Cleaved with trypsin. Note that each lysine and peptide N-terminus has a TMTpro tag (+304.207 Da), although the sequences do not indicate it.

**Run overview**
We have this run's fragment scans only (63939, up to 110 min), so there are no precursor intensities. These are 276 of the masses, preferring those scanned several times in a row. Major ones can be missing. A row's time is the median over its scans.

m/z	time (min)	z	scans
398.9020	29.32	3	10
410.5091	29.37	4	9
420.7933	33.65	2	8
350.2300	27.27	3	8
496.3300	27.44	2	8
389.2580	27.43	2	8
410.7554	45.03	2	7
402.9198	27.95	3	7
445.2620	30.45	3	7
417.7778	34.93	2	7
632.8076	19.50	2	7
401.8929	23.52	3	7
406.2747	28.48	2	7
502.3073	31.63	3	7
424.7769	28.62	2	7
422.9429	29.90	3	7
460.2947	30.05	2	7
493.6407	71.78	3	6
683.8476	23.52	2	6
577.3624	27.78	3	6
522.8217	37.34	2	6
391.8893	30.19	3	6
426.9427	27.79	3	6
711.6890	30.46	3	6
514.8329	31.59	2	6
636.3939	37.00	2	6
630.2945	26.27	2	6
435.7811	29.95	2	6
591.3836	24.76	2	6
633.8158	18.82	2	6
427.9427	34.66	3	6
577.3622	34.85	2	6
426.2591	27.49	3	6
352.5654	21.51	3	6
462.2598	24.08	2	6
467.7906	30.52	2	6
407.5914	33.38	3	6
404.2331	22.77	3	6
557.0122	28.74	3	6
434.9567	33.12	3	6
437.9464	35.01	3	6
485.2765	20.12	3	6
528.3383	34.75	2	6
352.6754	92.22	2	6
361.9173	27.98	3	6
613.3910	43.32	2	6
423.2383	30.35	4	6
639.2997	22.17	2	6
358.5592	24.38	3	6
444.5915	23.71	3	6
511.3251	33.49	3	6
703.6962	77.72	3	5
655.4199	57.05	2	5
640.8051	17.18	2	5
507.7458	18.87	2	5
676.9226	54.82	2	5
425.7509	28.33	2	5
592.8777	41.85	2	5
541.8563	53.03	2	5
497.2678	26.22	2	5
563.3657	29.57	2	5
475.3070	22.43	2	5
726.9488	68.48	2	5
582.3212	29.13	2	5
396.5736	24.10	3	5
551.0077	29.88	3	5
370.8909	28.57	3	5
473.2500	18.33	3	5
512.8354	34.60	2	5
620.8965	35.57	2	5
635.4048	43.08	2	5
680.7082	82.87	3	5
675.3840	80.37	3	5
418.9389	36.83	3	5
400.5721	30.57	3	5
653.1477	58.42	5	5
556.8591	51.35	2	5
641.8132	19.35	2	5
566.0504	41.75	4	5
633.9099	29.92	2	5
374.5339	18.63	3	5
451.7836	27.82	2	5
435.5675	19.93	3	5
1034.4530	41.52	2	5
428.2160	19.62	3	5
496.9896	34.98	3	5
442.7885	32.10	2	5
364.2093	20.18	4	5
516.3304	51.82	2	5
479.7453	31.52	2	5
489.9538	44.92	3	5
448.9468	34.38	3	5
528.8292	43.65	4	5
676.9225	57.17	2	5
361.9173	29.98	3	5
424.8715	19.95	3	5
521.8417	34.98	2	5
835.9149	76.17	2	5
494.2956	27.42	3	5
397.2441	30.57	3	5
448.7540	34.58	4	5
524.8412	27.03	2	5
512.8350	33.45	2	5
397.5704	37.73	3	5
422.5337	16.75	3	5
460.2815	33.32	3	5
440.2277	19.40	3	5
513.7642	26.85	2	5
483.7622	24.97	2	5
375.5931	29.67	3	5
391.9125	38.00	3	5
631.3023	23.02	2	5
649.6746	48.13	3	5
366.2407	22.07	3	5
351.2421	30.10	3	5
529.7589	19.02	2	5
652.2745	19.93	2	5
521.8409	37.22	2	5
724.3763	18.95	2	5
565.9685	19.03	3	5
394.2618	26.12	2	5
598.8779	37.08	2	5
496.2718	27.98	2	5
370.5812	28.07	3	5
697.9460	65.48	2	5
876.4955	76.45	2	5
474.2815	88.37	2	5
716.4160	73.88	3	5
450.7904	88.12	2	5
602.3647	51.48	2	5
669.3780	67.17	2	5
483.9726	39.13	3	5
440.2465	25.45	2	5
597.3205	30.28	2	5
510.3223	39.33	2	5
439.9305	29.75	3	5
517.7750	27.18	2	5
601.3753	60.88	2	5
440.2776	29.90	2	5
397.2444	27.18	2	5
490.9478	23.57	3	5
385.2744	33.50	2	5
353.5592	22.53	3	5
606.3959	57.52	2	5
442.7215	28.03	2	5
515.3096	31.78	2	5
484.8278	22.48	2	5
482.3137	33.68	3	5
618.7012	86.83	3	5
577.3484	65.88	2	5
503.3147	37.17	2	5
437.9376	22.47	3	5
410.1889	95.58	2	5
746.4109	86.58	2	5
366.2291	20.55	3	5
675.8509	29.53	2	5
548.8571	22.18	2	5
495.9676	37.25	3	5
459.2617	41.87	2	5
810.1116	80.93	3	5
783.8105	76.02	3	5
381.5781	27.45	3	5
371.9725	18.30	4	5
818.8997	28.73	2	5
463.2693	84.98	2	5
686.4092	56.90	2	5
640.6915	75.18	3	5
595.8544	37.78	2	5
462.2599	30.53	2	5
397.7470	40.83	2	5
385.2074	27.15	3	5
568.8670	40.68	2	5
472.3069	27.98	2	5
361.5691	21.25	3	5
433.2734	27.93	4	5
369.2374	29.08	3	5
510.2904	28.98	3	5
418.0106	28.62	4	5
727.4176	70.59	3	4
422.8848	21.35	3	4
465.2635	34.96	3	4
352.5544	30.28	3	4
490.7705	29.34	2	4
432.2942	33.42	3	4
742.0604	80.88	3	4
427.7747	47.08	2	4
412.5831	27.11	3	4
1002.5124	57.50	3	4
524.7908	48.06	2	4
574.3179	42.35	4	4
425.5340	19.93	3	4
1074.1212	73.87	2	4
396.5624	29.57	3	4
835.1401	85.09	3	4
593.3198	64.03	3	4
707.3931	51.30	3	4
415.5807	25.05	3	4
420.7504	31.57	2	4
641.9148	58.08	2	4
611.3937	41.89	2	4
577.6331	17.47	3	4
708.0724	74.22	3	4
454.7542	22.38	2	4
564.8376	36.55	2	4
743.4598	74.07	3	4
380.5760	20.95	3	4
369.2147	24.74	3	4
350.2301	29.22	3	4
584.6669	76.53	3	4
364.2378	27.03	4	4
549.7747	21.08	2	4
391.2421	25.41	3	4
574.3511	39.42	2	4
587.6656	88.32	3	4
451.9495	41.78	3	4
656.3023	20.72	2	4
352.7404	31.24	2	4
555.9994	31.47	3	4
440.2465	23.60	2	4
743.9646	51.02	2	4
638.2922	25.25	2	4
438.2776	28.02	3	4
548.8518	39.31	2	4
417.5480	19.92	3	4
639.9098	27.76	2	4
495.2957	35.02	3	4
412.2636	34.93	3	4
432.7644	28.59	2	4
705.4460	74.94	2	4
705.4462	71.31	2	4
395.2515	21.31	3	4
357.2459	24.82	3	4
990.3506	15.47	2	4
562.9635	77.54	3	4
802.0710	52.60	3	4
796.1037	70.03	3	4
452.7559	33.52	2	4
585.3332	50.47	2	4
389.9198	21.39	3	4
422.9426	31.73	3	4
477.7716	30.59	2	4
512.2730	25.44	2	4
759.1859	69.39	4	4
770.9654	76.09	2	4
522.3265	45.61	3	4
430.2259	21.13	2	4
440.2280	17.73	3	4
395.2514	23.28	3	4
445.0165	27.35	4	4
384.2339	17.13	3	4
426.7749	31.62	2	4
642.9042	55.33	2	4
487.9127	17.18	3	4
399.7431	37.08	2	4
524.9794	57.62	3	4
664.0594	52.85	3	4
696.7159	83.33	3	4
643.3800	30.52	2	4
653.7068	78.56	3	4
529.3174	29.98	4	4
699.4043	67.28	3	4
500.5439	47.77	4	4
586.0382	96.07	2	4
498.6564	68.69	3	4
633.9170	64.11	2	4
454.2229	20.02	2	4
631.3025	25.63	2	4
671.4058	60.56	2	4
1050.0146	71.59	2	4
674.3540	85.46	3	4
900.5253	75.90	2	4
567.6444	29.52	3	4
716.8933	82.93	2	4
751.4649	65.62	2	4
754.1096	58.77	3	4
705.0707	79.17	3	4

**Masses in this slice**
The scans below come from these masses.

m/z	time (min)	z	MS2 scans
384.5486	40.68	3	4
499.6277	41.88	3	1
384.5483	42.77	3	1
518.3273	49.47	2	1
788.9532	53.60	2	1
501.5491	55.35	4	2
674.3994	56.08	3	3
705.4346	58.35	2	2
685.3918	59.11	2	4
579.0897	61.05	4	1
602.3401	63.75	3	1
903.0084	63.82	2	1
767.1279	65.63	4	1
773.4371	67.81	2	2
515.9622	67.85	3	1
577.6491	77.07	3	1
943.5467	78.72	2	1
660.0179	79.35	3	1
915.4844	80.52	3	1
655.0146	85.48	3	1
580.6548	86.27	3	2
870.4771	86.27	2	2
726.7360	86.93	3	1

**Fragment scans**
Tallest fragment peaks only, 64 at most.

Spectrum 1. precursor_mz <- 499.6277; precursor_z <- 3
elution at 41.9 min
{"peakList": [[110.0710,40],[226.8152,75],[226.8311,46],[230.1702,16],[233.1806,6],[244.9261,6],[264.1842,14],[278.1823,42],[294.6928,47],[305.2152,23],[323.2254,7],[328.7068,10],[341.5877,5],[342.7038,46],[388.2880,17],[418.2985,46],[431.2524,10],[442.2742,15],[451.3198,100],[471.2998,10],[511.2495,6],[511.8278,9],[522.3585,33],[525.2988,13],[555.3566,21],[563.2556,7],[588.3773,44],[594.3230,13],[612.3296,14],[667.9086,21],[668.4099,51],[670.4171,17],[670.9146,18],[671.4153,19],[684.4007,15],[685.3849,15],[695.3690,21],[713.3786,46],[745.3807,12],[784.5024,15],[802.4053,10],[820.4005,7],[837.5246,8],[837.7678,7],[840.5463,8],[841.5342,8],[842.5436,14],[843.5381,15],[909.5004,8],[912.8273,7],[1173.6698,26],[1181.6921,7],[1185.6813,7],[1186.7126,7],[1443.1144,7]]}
Identified fragments: 451.3198: y1 +K | 588.3773: y2 +H | 294.6928: y2++ | 784.5024: y4 +PV | 525.2988: b2 +GY | 612.3296: b3 +S | 713.3786: b4 +T | 909.5004: b6 +PV | 670.4171: y3-NH3 | 594.3230: b3-H2O | 695.3690: b4-H2O | 685.3849: a4 | 110.0710: immonium H | 305.2152: intact tag
Interpretation: GYSTPVHK
Chance of being right: 98%
Other possibilities: none found

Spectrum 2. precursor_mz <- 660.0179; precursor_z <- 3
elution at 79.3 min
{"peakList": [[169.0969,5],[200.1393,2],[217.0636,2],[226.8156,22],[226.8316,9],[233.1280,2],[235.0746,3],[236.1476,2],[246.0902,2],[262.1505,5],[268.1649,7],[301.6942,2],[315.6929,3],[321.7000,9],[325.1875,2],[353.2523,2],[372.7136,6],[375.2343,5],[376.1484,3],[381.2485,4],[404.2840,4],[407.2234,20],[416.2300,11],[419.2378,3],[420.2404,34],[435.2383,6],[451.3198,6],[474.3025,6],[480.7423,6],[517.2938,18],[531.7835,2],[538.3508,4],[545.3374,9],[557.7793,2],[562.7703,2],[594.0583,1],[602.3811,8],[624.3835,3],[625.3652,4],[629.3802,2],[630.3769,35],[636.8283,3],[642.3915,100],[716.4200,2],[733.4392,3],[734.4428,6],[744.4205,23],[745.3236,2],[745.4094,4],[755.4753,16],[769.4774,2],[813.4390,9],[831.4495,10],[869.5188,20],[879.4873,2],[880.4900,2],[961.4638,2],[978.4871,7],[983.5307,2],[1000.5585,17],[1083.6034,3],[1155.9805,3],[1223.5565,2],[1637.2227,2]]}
Identified fragments: 262.1505: y2 +SR | 375.2343: y3 +L | 474.3025: y4 +V | 545.3374: y5 +A | 642.3915: y6 +P | 321.7000: y6++ | 755.4753: y7 +I | 869.5188: y8 +N | 1000.5585: y9 +M | 420.2404: b1 +D | 517.2938: b2 +P | 630.3769: b3 +L | 744.4205: b4 +N | 831.4495: b5 +S | 978.4871: b6 +M[Oxidation] | 624.3835: y6-H2O | 625.3652: y6-NH3 | 983.5307: y9-NH3 | 813.4390: b5-H2O | 961.4638: b6-NH3 | 602.3811: a3 | 716.4200: a4 | 169.0969: internal PA | 217.0636: internal SM[Oxidation]-H2O | 235.0746: internal SM[Oxidation] | 246.0902: internal MN | 268.1649: internal PAV | 325.1875: internal PLN | 381.2485: internal IPAV
Interpretation: DPLNSM[Oxidation]MNIPAVLSR
Chance of being right: 99%
Other possibilities: none found

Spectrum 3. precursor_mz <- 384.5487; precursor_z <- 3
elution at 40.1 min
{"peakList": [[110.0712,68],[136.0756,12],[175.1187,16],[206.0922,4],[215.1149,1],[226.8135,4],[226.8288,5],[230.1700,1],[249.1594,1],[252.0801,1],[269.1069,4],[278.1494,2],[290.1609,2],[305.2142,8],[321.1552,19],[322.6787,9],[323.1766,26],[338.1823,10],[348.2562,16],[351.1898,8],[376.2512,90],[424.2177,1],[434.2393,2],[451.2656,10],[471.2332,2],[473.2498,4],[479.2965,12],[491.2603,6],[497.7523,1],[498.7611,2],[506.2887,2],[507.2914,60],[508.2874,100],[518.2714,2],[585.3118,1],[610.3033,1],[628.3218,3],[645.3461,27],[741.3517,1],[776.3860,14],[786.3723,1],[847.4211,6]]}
Identified fragments: 175.1187: y1 +R | 338.1823: y2 +Y | 451.2656: y3 +L | 508.2874: y4 +G | 645.3461: y5 +H | 323.1766: y5++ | 776.3860: y6 +M | 376.2512: b1 +A | 507.2914: b2 +M | 322.6787: b3++ +H | 351.1898: b4++ +G | 321.1552: y2-NH3 | 434.2393: y3-NH3 | 491.2603: y4-NH3 | 628.3218: y5-NH3 | 348.2562: a1 | 479.2965: a2 | 269.1069: internal MH | 471.2332: internal HGLY | 110.0712: immonium H | 136.0756: immonium Y | 305.2142: intact tag
Interpretation: AMHGLYR
Chance of being right: 99%
Other possibilities: none found

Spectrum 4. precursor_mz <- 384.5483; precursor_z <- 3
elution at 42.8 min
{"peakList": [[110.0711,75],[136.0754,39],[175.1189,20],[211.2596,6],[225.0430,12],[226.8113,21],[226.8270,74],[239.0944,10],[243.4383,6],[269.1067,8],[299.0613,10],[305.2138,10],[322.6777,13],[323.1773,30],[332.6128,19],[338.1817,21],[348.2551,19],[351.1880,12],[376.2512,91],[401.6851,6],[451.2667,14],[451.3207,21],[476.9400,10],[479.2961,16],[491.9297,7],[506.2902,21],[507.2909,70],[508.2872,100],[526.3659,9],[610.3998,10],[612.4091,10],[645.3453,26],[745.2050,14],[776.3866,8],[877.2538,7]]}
Same precursor as scan 3, but 3 min later. Shared peaks include that scan's b4++, y1, y2, y3, y4, y5, y5++ and y6.
Identified fragments: 175.1189: y1 +R | 338.1817: y2 +Y | 451.2667: y3 +L | 508.2872: y4 +G | 645.3453: y5 +H | 323.1773: y5++ | 776.3866: y6 +M | 376.2512: b1 +A | 507.2909: b2 +M | 322.6777: b3++ +H | 351.1880: b4++ +G | 348.2551: a1 | 479.2961: a2 | 269.1067: internal MH | 110.0711: immonium H | 136.0754: immonium Y | 305.2138: intact tag
Interpretation: AMHGLYR
Chance of being right: 99%
Other possibilities: none found

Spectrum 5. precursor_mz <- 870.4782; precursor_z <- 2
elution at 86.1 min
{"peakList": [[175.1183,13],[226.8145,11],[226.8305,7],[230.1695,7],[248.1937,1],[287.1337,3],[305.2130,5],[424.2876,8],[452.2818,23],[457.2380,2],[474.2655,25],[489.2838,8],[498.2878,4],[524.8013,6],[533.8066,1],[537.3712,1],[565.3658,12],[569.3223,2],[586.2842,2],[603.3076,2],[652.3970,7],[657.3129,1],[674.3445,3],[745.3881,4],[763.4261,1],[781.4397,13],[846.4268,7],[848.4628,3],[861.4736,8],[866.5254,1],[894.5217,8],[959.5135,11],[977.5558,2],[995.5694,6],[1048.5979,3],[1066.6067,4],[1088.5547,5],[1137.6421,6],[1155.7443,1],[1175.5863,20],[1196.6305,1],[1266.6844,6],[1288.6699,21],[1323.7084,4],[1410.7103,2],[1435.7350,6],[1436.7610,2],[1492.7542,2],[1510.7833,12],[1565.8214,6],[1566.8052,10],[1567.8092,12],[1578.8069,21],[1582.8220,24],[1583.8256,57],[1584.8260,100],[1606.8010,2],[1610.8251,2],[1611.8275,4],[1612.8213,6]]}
Identified fragments: 175.1183: y1 +R | 474.2655: y4 +GLE | 603.3076: y5 +E | 674.3445: y6 +A | 745.3881: y7 +A | 846.4268: y8 +T | 959.5135: y9 +L | 1088.5547: y10 +E | 1175.5863: y11 +S | 1288.6699: y12 +L | 452.2818: b1 +F | 565.3658: b2 +L | 652.3970: b3 +S | 781.4397: b4 +E | 894.5217: b5 +L | 995.5694: b6 +T | 1066.6067: b7 +A | 1137.6421: b8 +A | 1266.6844: b9 +E | 1323.7084: b10 +G | 1565.8214: b12 +LE | 287.1337: y2-NH3 | 457.2380: y4-NH3 | 586.2842: y5-NH3 | 657.3129: y6-NH3 | 763.4261: b4-H2O | 977.5558: b6-H2O | 1048.5979: b7-H2O | 424.2876: a1 | 537.3712: a2 | 866.5254: a5 | 861.4736: prec-H2O++ | 305.2130: intact tag
Interpretation: FLSELTAAEGLER
Chance of being right: 99%
Other possibilities: none found

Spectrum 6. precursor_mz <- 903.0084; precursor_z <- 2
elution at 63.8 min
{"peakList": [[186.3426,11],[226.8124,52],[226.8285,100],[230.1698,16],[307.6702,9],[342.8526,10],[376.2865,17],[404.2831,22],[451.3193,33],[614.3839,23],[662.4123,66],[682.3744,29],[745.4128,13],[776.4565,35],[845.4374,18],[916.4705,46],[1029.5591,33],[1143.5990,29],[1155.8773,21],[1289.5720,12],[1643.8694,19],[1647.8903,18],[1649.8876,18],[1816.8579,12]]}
Identified fragments: 451.3193: y1 +K | 662.4123: y3 +PN | 776.4565: y4 +N | 404.2831: b1 +V | 682.3744: b3 +YD | 845.4374: b4 +Y | 916.4705: b5 +A | 1029.5591: b6 +I | 1143.5990: b7 +N | 376.2865: a1
Interpretation: VYDYAINPNK
Chance of being right: 99%
Other possibilities: none found

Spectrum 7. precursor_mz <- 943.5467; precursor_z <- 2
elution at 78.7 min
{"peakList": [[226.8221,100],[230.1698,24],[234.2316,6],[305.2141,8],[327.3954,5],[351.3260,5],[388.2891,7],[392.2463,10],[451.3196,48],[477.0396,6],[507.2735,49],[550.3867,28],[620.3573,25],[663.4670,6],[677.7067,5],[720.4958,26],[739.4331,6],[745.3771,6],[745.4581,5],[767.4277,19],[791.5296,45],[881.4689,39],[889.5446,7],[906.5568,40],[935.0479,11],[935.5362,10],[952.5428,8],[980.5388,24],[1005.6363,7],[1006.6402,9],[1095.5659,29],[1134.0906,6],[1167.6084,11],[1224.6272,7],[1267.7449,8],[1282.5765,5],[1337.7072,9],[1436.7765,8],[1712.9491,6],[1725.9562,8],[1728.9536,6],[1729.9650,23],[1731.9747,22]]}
Identified fragments: 451.3196: y1 +K | 550.3867: y2 +V | 663.4670: y3 +I | 720.4958: y4 +G | 791.5296: y5 +A | 906.5568: y6 +N[Deamidated] | 1005.6363: y7 +V | 392.2463: b1 +S | 507.2735: b2 +D | 620.3573: b3 +L | 767.4277: b4 +F | 881.4689: b5 +N | 980.5388: b6 +V | 1095.5659: b7 +N[Deamidated] | 739.4331: a4 | 952.5428: a6 | 305.2141: intact tag | 1006.6402: y7 13C
Interpretation: SDLFNVN[Deamidated]AGIVK
Chance of being right: 99%
Other possibilities: none found

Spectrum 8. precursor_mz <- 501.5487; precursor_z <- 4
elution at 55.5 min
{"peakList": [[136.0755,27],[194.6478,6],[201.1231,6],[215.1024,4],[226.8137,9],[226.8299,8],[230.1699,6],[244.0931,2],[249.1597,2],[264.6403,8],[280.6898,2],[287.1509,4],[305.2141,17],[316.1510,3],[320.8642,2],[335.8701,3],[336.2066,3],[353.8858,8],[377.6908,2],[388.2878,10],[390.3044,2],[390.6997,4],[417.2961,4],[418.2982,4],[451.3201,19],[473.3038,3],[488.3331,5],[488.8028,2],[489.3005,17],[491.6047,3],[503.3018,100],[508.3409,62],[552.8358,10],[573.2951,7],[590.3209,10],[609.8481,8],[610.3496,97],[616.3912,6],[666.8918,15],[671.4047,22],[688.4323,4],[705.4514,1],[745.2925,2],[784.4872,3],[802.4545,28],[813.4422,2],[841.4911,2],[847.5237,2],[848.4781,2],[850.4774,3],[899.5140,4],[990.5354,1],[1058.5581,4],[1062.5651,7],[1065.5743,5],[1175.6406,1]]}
Identified fragments: 451.3201: y1 +K | 508.3409: y2 +G | 671.4047: y3 +Y | 336.2066: y3++ | 784.4872: y4 +L | 899.5140: y5 +D | 573.2951: b3 +D[Dehydrated]GN | 503.3018: b4++ +K | 552.8358: b5++ +V | 610.3496: b6++ +D | 666.8918: b7++ +L | 215.1024: internal VD | 136.0755: immonium Y | 305.2141: intact tag
Interpretation: D[Dehydrated]GNKVDLYGK
Chance of being right: 85%
Other possibilities: none found

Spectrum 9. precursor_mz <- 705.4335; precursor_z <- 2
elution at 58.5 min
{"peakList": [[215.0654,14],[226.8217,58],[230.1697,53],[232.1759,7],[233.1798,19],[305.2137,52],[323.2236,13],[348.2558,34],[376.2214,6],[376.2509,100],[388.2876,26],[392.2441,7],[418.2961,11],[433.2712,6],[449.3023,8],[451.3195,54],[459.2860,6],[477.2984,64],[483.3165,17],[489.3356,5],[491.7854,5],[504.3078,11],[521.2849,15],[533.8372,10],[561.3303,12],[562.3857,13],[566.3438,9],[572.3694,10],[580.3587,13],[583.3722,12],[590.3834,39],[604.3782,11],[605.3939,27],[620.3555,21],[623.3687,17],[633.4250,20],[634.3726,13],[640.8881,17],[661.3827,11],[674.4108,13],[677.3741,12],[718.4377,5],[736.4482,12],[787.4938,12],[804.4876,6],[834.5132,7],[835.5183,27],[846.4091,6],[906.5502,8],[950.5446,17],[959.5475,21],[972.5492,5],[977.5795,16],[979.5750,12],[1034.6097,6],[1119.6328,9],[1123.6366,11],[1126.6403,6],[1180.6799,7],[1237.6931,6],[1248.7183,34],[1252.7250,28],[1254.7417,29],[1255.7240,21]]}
Identified fragments: 451.3195: y1 +K | 566.3438: y2 +D | 623.3687: y3 +G | 736.4482: y4 +L | 906.5502: y6 +GI | 1034.6097: y7 +Q | 376.2509: b1 +A | 504.3078: b2 +Q | 561.3303: b3 +G | 674.4108: b4 +I | 787.4938: b5 +L | 959.5475: b7 +GD | 718.4377: y4-H2O | 348.2558: a1 | 305.2137: intact tag
Interpretation: AQGILGDK
Chance of being right: 99%
Other possibilities: none found

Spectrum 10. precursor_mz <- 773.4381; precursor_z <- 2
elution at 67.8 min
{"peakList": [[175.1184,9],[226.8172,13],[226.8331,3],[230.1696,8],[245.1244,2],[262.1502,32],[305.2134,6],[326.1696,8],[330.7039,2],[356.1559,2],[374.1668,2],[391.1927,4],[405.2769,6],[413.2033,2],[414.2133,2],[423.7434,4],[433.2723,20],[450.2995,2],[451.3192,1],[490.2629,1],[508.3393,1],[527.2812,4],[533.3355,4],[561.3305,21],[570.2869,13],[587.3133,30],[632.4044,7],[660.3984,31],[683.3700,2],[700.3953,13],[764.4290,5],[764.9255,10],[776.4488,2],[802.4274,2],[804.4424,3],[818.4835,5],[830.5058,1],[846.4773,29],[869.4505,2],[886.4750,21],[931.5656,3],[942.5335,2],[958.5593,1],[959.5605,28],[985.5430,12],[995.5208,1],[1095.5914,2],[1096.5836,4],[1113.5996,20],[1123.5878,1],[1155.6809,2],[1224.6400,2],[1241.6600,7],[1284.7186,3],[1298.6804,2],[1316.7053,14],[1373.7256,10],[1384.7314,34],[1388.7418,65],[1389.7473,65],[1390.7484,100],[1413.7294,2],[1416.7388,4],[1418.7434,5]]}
Identified fragments: 175.1184: y1 +R | 262.1502: y2 +S | 391.1927: y3 +E | 490.2629: y4 +V | 587.3133: y5 +P | 700.3953: y6 +L | 886.4750: y7 +W | 985.5430: y8 +V | 1113.5996: y9 +Q | 433.2723: b1 +Q | 561.3305: b2 +Q | 660.3984: b3 +V | 846.4773: b4 +W | 959.5605: b5 +L | 1155.6809: b7 +PV | 1284.7186: b8 +E | 245.1244: y2-NH3 | 374.1668: y3-NH3 | 570.2869: y5-NH3 | 683.3700: y6-NH3 | 869.4505: y7-NH3 | 1095.5914: y9-H2O | 1096.5836: y9-NH3 | 942.5335: b5-NH3 | 405.2769: a1 | 533.3355: a2 | 632.4044: a3 | 818.4835: a4 | 931.5656: a5 | 764.4290: prec-H2O++ | 764.9255: prec-NH3++ | 326.1696: internal PVE | 413.2033: internal PVES | 414.2133: internal QVW | 305.2134: intact tag
Interpretation: QQVWLPVESR
Chance of being right: 99%
Other possibilities: none found

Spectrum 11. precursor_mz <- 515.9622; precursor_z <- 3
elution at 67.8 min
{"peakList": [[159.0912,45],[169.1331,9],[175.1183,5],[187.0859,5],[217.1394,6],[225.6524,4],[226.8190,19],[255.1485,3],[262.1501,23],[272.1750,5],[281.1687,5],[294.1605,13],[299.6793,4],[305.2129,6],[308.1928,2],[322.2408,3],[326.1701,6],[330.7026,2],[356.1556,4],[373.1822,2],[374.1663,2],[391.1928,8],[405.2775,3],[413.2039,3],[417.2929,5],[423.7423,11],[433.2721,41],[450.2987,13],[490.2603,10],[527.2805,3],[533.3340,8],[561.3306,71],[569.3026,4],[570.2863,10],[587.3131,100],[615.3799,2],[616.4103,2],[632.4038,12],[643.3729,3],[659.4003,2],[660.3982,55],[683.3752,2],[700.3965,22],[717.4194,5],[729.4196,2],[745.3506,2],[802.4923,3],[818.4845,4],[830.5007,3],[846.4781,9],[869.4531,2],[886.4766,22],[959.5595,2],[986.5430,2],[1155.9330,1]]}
Same neutral mass as scan 10, in a different charge state and at about the same time. Recurring here: that scan's b5, y1, y2, y3, y4, y5, y6 and y7.
Identified fragments: 175.1183: y1 +R | 262.1501: y2 +S | 391.1928: y3 +E | 490.2603: y4 +V | 587.3131: y5 +P | 294.1605: y5++ | 700.3965: y6 +L | 886.4766: y7 +W | 433.2721: b1 +Q | 561.3306: b2 +Q | 660.3982: b3 +V | 846.4781: b4 +W | 959.5595: b5 +L | 373.1822: y3-H2O | 374.1663: y3-NH3 | 569.3026: y5-H2O | 570.2863: y5-NH3 | 683.3752: y6-NH3 | 869.4531: y7-NH3 | 643.3729: b3-NH3 | 405.2775: a1 | 533.3340: a2 | 632.4038: a3 | 818.4845: a4 | 326.1701: internal PVE | 413.2039: internal PVES | 159.0912: immonium W | 305.2129: intact tag
Interpretation: QQVWLPVESR
Chance of being right: 99%
Other possibilities: none found

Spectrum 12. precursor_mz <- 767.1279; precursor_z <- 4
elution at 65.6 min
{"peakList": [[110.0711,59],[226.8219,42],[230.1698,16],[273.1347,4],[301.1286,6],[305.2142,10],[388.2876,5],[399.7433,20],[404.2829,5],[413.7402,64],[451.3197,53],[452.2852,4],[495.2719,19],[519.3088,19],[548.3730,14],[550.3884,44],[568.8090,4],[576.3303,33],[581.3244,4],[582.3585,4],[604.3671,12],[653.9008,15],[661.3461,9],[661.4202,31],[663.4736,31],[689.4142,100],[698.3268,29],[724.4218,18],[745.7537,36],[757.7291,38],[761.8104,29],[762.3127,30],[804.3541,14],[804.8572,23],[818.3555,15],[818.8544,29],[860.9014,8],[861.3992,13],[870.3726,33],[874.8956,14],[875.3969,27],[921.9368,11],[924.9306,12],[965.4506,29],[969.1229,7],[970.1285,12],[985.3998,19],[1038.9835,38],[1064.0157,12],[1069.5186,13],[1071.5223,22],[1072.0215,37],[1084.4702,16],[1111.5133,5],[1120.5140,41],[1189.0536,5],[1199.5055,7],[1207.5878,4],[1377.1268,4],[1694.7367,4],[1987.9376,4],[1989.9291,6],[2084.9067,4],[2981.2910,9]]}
Identified fragments: 698.3268: y5 | 870.3726: y7 +GD | 985.3998: y8 +D | 1084.4702: y9 +V | 1199.5055: y10 +D | 921.9368: y13++ +D[Dehydrated]NK | 965.4506: y14++ +S | 1038.9835: y15++ +F | 1120.5140: y16++ +Y | 1189.0536: y17++ +H | 404.2829: b1 +V | 519.3088: b2 +D | 576.3303: b3 +G | 689.4142: b4 +L | 413.7402: b5++ +H | 495.2719: b6++ +Y | 568.8090: b7++ +F | 661.3461: b12+++ | 1111.5133: y16-H2O++ | 661.4202: a4 | 273.1347: internal HY-CO | 301.1286: internal HY | 110.0711: immonium H | 305.2142: intact tag
Interpretation: VDGLHYFSD[Dehydrated]NKDVDGDQTYMR
Chance of being right: 75%
Other possibilities: VDGLHYFS[Dehydrated]DNKDVDGDQTYMR (prob. 5%); VDGLHYFSDNKD[Dehydrated]VDGDQTYMR (prob. 5%)
Localization is not certain.

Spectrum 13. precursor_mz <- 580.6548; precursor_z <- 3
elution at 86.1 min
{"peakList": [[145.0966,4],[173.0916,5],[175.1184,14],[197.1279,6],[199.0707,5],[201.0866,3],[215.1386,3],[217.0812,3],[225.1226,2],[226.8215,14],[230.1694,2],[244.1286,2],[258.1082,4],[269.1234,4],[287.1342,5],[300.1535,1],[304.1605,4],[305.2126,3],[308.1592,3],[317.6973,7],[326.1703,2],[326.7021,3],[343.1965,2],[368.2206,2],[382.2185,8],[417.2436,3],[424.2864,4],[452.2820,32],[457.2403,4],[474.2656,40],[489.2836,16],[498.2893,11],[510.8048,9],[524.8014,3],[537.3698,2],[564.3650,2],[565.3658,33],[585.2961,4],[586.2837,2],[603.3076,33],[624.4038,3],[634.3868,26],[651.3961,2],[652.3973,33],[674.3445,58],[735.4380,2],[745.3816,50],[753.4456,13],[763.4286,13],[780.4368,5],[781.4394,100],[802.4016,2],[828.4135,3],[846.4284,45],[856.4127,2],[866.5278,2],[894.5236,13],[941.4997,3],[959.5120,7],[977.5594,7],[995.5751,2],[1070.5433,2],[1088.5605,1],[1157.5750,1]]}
Same neutral mass as scan 5, in a different charge state and at about the same time. Recurring here: scan 5's y1, y4, y5, y6, y7, y8, y9 and y10.
Identified fragments: 175.1184: y1 +R | 304.1605: y2 +E | 417.2436: y3 +L | 474.2656: y4 +G | 603.3076: y5 +E | 674.3445: y6 +A | 745.3816: y7 +A | 846.4284: y8 +T | 959.5120: y9 +L | 1088.5605: y10 +E | 452.2820: b1 +F | 565.3658: b2 +L | 652.3973: b3 +S | 781.4394: b4 +E | 894.5236: b5 +L | 995.5751: b6 +T | 287.1342: y2-NH3 | 457.2403: y4-NH3 | 585.2961: y5-H2O | 586.2837: y5-NH3 | 828.4135: y8-H2O | 941.4997: y9-H2O | 1070.5433: y10-H2O | 1157.5750: y11-H2O | 634.3868: b3-H2O | 763.4286: b4-H2O | 977.5594: b6-H2O | 424.2864: a1 | 537.3698: a2 | 624.4038: a3 | 753.4456: a4 | 866.5278: a5 | 145.0966: internal TA-CO | 173.0916: internal TA | 197.1279: internal LT-H2O | 199.0707: internal SE-H2O | 201.0866: internal AE | 215.1386: internal LT | 217.0812: internal SE | 244.1286: internal TAA | 258.1082: internal AEG | 300.1535: internal EGL | 305.2126: intact tag
Interpretation: FLSELTAAEGLER
Chance of being right: 99%
Other possibilities: none found

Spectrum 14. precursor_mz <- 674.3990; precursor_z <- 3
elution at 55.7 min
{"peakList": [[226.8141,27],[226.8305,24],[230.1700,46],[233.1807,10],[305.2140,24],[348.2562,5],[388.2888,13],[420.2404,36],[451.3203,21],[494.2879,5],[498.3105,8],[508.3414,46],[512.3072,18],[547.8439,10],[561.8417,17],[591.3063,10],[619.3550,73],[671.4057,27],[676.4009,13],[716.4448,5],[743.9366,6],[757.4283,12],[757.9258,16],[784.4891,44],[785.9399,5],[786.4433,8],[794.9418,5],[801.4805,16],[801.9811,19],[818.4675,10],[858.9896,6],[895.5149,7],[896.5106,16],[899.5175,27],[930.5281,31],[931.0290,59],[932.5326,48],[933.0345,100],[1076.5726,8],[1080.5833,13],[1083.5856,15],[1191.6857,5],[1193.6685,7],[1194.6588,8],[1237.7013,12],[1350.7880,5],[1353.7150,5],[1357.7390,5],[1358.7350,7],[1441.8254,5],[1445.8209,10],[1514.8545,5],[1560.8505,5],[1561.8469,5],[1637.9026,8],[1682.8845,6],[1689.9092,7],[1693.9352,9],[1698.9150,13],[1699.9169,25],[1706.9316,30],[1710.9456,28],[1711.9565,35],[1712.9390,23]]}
Relative to scan 8, the neutral mass is about 18.01 Da heavier. Shared peaks include scan 8's y1, y2, y3, y4 and y5. Moved by the same mass, divided by the ion's charge: scan 8's b3 to 591.3063, b4++ to 512.3072, b5++ to 561.8417, b6++ to 619.3550.
Identified fragments: 451.3203: y1 +K | 508.3414: y2 +G | 671.4057: y3 +Y | 784.4891: y4 +L | 899.5175: y5 +D | 801.4805: y9++ | 420.2404: b1 +D | 591.3063: b3 +GN | 512.3072: b4++ +K | 561.8417: b5++ +V | 1237.7013: b6 +D | 619.3550: b6++ | 1350.7880: b7 +L | 757.4283: b8++ +Y | 785.9399: b9++ +G | 305.2140: intact tag | 757.9258: b8++ 13C | 786.4433: b9++ 13C | 801.9811: y9++ 13C
Interpretation: DGNKVDLYGK
Chance of being right: 99%
Other possibilities: none found

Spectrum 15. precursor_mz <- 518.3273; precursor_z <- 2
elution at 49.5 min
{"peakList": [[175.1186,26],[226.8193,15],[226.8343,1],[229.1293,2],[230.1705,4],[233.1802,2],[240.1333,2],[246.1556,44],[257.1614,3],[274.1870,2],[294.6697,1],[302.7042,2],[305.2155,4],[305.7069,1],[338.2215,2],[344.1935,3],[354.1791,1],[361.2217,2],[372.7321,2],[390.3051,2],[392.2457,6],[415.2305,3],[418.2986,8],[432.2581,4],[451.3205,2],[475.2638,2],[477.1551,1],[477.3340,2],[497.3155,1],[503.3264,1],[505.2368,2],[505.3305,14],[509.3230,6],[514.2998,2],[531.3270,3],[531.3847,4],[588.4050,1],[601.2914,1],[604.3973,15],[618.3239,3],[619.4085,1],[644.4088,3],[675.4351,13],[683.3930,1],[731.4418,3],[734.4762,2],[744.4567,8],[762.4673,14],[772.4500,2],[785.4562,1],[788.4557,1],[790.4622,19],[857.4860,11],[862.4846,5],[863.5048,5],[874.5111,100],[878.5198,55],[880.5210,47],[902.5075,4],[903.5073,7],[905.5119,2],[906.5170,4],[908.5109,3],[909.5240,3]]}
Identified fragments: 175.1186: y1 +R | 274.1870: y2 +V | 361.2217: y3 +S | 432.2581: y4 +A | 531.3270: y5 +V | 644.4088: y6 +L | 392.2457: b1 +S | 505.3305: b2 +L | 604.3973: b3 +V | 675.4351: b4 +A | 762.4673: b5 +S | 257.1614: y2-NH3 | 344.1935: y3-NH3 | 415.2305: y4-NH3 | 514.2998: y5-NH3 | 744.4567: b5-H2O | 477.3340: a2 | 734.4762: a5 | 509.3230: prec-H2O++ | 305.2155: intact tag
Interpretation: SLVASVR
Chance of being right: 99%
Other possibilities: none found

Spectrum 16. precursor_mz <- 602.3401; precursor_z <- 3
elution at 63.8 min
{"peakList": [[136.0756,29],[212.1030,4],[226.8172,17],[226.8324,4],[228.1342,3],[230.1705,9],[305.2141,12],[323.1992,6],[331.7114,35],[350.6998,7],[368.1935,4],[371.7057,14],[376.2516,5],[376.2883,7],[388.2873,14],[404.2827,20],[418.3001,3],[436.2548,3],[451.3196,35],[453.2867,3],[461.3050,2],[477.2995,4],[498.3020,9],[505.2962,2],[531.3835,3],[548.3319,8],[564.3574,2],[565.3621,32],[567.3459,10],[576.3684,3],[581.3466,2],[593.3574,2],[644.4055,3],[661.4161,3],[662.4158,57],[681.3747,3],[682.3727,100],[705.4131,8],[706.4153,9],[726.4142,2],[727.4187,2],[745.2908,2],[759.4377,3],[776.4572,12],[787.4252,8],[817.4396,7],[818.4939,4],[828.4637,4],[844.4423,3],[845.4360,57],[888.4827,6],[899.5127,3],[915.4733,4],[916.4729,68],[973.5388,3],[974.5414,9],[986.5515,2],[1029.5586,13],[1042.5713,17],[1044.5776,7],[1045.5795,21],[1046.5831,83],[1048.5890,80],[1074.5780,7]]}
Same neutral mass as scan 6, in a different charge state and at about the same time. Shared peaks include that scan's b1, b3, b4, b5, b6, y1, y3 and y4.
Identified fragments: 451.3196: y1 +K | 565.3621: y2 +N | 662.4158: y3 +P | 331.7114: y3++ | 776.4572: y4 +N | 404.2827: b1 +V | 567.3459: b2 +Y | 682.3727: b3 +D | 845.4360: b4 +Y | 916.4729: b5 +A | 1029.5586: b6 +I | 548.3319: y2-NH3 | 644.4055: y3-H2O | 323.1992: y3-NH3++ | 759.4377: y4-NH3 | 376.2883: a1 | 817.4396: a4 | 888.4827: a5 | 212.1030: internal NP | 228.1342: internal IN | 136.0756: immonium Y | 305.2141: intact tag
Interpretation: VYDYAINPNK
Chance of being right: 99%
Other possibilities: none found

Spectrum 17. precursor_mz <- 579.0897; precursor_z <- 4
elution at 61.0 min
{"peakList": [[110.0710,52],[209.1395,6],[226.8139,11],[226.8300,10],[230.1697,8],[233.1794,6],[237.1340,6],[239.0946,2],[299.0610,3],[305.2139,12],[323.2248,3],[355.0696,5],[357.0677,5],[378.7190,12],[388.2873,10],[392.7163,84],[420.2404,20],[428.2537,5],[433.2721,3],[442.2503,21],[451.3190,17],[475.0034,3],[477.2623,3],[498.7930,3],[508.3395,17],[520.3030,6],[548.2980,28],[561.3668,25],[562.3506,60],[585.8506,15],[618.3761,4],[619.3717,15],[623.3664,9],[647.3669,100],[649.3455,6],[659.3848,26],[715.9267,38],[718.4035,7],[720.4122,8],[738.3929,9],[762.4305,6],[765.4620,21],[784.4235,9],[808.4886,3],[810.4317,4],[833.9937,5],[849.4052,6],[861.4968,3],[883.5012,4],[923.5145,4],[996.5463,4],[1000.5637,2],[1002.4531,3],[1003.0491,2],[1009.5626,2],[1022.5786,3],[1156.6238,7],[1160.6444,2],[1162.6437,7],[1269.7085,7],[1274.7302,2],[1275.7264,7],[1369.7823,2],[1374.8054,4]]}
Identified fragments: 451.3190: y1 +K | 508.3395: y2 +G | 623.3664: y3 +D | 738.3929: y4 +D | 585.8506: y5++ +K | 659.3848: y6++ +F | 715.9267: y7++ +I | 765.4620: y8++ +V | 833.9937: y9++ +H | 420.2404: b1 +N[Deamidated] | 477.2623: b2 +G | 548.2980: b3 +A | 647.3669: b4 +V | 784.4235: b5 +H | 392.7163: b5++ | 883.5012: b6 +V | 442.2503: b6++ | 498.7930: b7++ +I | 520.3030: a3 | 619.3717: a4 | 209.1395: internal VH-CO | 237.1340: internal VH | 808.4886: internal IFKD | 810.4317: internal FKDD | 110.0710: immonium H | 305.2139: intact tag
Interpretation: N[Deamidated]GAVHVIFKDDGK
Chance of being right: 99%
Other possibilities: none found

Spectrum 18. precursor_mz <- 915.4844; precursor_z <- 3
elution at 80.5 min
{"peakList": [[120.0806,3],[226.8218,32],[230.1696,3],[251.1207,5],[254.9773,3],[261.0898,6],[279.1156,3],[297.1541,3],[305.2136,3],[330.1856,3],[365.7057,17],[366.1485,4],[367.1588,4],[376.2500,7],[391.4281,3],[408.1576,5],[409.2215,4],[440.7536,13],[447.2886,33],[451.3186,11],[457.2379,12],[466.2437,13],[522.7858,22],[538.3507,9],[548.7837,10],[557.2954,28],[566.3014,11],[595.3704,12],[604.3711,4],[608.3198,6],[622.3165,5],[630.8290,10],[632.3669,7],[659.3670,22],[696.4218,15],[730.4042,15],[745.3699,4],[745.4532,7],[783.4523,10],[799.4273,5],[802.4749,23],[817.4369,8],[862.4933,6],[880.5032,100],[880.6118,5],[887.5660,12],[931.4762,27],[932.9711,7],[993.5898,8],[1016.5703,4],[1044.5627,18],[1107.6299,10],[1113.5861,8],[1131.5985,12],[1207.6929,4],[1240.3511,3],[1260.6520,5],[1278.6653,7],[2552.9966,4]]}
Identified fragments: 451.3186: y1 +K | 538.3507: y2 +S | 595.3704: y3 +G | 696.4218: y4 +T | 783.4523: y5 +S | 880.5032: y6 +P | 440.7536: y6++ | 993.5898: y7 +L | 1107.6299: y8 +N | 376.2500: b1 +A | 447.2886: b2 +A | 659.3670: b4 +PD | 730.4042: b5 +A | 817.4369: b6 +S | 931.4762: b7 +N | 1044.5627: b8 +I | 1131.5985: b9 +S | 1278.6653: b10 +F | 862.4933: y6-H2O | 799.4273: b6-H2O | 1113.5861: b9-H2O | 1260.6520: b10-H2O | 1016.5703: a8 | 251.1207: internal FM-CO | 261.0898: internal ME | 279.1156: internal FM | 366.1485: internal SFM | 408.1576: internal FME | 120.0806: immonium F | 305.2136: intact tag
Interpretation: AAPDASNISFMEVNLPSTGSK
Chance of being right: 99%
Other possibilities: none found

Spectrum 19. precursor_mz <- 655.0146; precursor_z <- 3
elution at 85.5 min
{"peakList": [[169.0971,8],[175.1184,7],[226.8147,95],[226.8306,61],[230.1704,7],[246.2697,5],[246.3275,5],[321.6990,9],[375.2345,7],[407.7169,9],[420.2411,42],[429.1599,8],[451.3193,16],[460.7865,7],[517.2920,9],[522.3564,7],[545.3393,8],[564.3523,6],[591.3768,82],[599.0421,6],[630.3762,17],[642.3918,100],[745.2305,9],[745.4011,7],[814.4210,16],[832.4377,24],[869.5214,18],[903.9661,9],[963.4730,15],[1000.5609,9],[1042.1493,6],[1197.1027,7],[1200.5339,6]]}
Against scan 2, this peptide measures about 15.01 Da lighter. The peaks in common include scan 2's b2, b3, y3, y5, y6, y6++, y8 and y9. Moved by the same mass: scan 2's b6 to 963.4730.
Identified fragments: 175.1184: y1 +R | 375.2345: y3 +LS | 545.3393: y5 +AV | 642.3918: y6 +P | 321.6990: y6++ | 869.5214: y8 +NI | 1000.5609: y9 +M | 420.2411: b1 +D | 517.2920: b2 +P | 630.3762: b3 +L | 745.4011: b4 +N[Deamidated] | 832.4377: b5 +S | 963.4730: b6 +M | 814.4210: b5-H2O | 169.0971: internal PA
Interpretation: DPLN[Deamidated]SMMNIPAVLSR
Chance of being right: 99%
Other possibilities: none found

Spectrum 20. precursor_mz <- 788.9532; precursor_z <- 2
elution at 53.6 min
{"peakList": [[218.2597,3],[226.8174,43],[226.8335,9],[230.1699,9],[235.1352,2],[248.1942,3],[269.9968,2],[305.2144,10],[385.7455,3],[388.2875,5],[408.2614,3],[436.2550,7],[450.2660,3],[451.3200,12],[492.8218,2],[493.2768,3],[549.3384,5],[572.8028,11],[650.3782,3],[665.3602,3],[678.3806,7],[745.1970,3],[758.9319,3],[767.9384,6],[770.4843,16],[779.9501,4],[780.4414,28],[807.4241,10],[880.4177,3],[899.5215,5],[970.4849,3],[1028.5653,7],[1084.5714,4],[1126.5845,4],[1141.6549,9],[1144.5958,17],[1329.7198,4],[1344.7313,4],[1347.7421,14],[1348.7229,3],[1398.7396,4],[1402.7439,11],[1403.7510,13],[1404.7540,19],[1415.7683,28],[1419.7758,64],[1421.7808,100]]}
Identified fragments: 451.3200: y1 +K | 770.4843: y3 +YR | 899.5215: y4 +E | 450.2660: y4++ | 1028.5653: y5 +E | 1141.6549: y6 +L | 436.2550: b1 +M | 549.3384: b2 +L | 678.3806: b3 +E | 807.4241: b4 +E | 970.4849: b5 +Y | 1126.5845: b6 +R | 408.2614: a1 | 779.9501: prec-H2O++ | 780.4414: prec-NH3++ | 305.2144: intact tag
Interpretation: MLEEYRK
Chance of being right: 99%
Other possibilities: none found

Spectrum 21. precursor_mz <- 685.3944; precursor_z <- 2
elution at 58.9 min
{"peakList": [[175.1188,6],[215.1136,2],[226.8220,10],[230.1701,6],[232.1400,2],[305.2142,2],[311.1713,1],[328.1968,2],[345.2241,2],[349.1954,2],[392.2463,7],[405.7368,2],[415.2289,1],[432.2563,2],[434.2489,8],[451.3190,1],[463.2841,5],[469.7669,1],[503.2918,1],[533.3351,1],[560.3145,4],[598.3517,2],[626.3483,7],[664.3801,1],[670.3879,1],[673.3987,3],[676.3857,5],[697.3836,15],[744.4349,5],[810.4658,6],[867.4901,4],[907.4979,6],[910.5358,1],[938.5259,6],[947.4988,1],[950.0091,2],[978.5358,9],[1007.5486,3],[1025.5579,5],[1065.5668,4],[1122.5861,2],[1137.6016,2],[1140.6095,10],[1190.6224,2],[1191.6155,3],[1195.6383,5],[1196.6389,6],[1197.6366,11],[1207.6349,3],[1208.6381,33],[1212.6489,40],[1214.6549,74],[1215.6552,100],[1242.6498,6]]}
Identified fragments: 175.1188: y1 +R | 232.1400: y2 +G | 345.2241: y3 +L | 432.2563: y4 +S | 503.2918: y5 +A | 560.3145: y6 +G | 673.3987: y7 +L | 744.4349: y8 +A | 907.4979: y9 +Y | 978.5358: y10 +A | 392.2463: b1 +S | 463.2841: b2 +A | 626.3483: b3 +Y | 697.3836: b4 +A | 810.4658: b5 +L | 867.4901: b6 +G | 938.5259: b7 +A | 1025.5579: b8 +S | 215.1136: y2-NH3 | 328.1968: y3-NH3 | 415.2289: y4-NH3 | 1007.5486: b8-H2O | 598.3517: a3 | 910.5358: a7 | 676.3857: prec-H2O++ | 305.2142: intact tag
Interpretation: SAYALGASLGR
Chance of being right: 99%
Other possibilities: none found

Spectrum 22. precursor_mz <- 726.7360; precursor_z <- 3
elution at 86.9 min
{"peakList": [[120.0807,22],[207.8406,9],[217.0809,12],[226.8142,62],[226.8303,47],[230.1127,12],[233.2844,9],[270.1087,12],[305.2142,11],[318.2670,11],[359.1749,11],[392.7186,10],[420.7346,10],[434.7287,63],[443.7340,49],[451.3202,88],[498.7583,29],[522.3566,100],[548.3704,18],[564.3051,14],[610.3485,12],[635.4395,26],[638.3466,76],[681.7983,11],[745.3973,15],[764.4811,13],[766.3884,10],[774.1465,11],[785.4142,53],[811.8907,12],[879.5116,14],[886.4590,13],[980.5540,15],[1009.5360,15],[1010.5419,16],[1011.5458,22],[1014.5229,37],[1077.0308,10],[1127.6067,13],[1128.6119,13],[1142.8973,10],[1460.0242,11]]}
Identified fragments: 451.3202: y1 +K | 522.3566: y2 +A | 635.4395: y3 +L | 764.4811: y4 +E | 879.5116: y5 +D | 980.5540: y6 +T | 638.3466: b3 +EGF | 785.4142: b4 +F | 886.4590: b5 +T | 1014.5229: b6 +Q | 1127.6067: b7 +L | 610.3485: a3 | 217.0809: internal TD | 230.1127: internal TQ | 120.0807: immonium F | 305.2142: intact tag | 1128.6119: b7 13C
Interpretation: EGFFTQLATDELAK
Chance of being right: 99%
Other possibilities: none found

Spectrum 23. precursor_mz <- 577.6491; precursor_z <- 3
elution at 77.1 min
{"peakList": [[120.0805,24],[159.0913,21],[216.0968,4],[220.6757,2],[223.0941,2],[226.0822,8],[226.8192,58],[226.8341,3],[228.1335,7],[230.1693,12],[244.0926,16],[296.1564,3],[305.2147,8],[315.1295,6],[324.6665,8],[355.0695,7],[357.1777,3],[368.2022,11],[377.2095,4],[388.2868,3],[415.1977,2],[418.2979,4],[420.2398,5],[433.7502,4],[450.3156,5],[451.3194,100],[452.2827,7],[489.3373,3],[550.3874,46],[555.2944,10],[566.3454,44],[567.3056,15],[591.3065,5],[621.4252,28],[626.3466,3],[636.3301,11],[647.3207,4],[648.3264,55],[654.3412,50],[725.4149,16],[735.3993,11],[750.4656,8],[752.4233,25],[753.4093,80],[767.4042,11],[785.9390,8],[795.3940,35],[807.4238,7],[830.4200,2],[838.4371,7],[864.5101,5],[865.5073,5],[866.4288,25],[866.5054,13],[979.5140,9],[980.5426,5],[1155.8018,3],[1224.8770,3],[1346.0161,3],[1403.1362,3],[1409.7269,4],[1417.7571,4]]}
Identified fragments: 451.3194: y1 +K | 566.3454: y2 +D | 752.4233: y3 +W | 865.5073: y4 +L | 420.2398: b1 +D | 591.3065: b3 +NG | 648.3264: b4 +G | 795.3940: b5 +F | 866.4288: b6 +A | 979.5140: b7 +L | 735.3993: y3-NH3 | 368.2022: y3-NH3++ | 838.4371: a6 | 415.1977: internal LWD | 120.0805: immonium F | 159.0913: immonium W | 305.2147: intact tag
Interpretation: DNGGFALWDK
Chance of being right: 99%
Other possibilities: none found
Apparently also in the isolation window: FDSVLNEAVK, charge 3, m/z 577.34; its peaks: 550.3874: y2 | 567.3056: b2 | 621.4252: y3 | 654.3412: b3 | 750.4656: y4 | 753.4093: b4 | 864.5101: y5

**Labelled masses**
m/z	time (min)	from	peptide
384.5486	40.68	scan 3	AMHGLYR
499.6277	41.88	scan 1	GYSTPVHK
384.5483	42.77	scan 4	AMHGLYR
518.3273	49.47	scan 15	SLVASVR
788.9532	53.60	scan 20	MLEEYRK
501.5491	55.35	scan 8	D[Dehydrated]GNKVDLYGK
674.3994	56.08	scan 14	DGNKVDLYGK
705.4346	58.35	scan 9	AQGILGDK
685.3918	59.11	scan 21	SAYALGASLGR
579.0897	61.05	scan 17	N[Deamidated]GAVHVIFKDDGK
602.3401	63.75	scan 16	VYDYAINPNK
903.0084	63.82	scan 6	VYDYAINPNK
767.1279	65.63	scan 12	VDGLHYFSD[Dehydrated]NKDVDGDQTYMR (site uncertain)
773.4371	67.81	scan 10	QQVWLPVESR
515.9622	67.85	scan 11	QQVWLPVESR
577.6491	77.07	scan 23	DNGGFALWDK
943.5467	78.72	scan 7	SDLFNVN[Deamidated]AGIVK
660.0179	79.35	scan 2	DPLNSM[Oxidation]MNIPAVLSR
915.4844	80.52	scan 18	AAPDASNISFMEVNLPSTGSK
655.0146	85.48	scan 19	DPLN[Deamidated]SMMNIPAVLSR
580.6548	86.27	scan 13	FLSELTAAEGLER
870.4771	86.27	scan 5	FLSELTAAEGLER
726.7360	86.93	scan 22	EGFFTQLATDELAK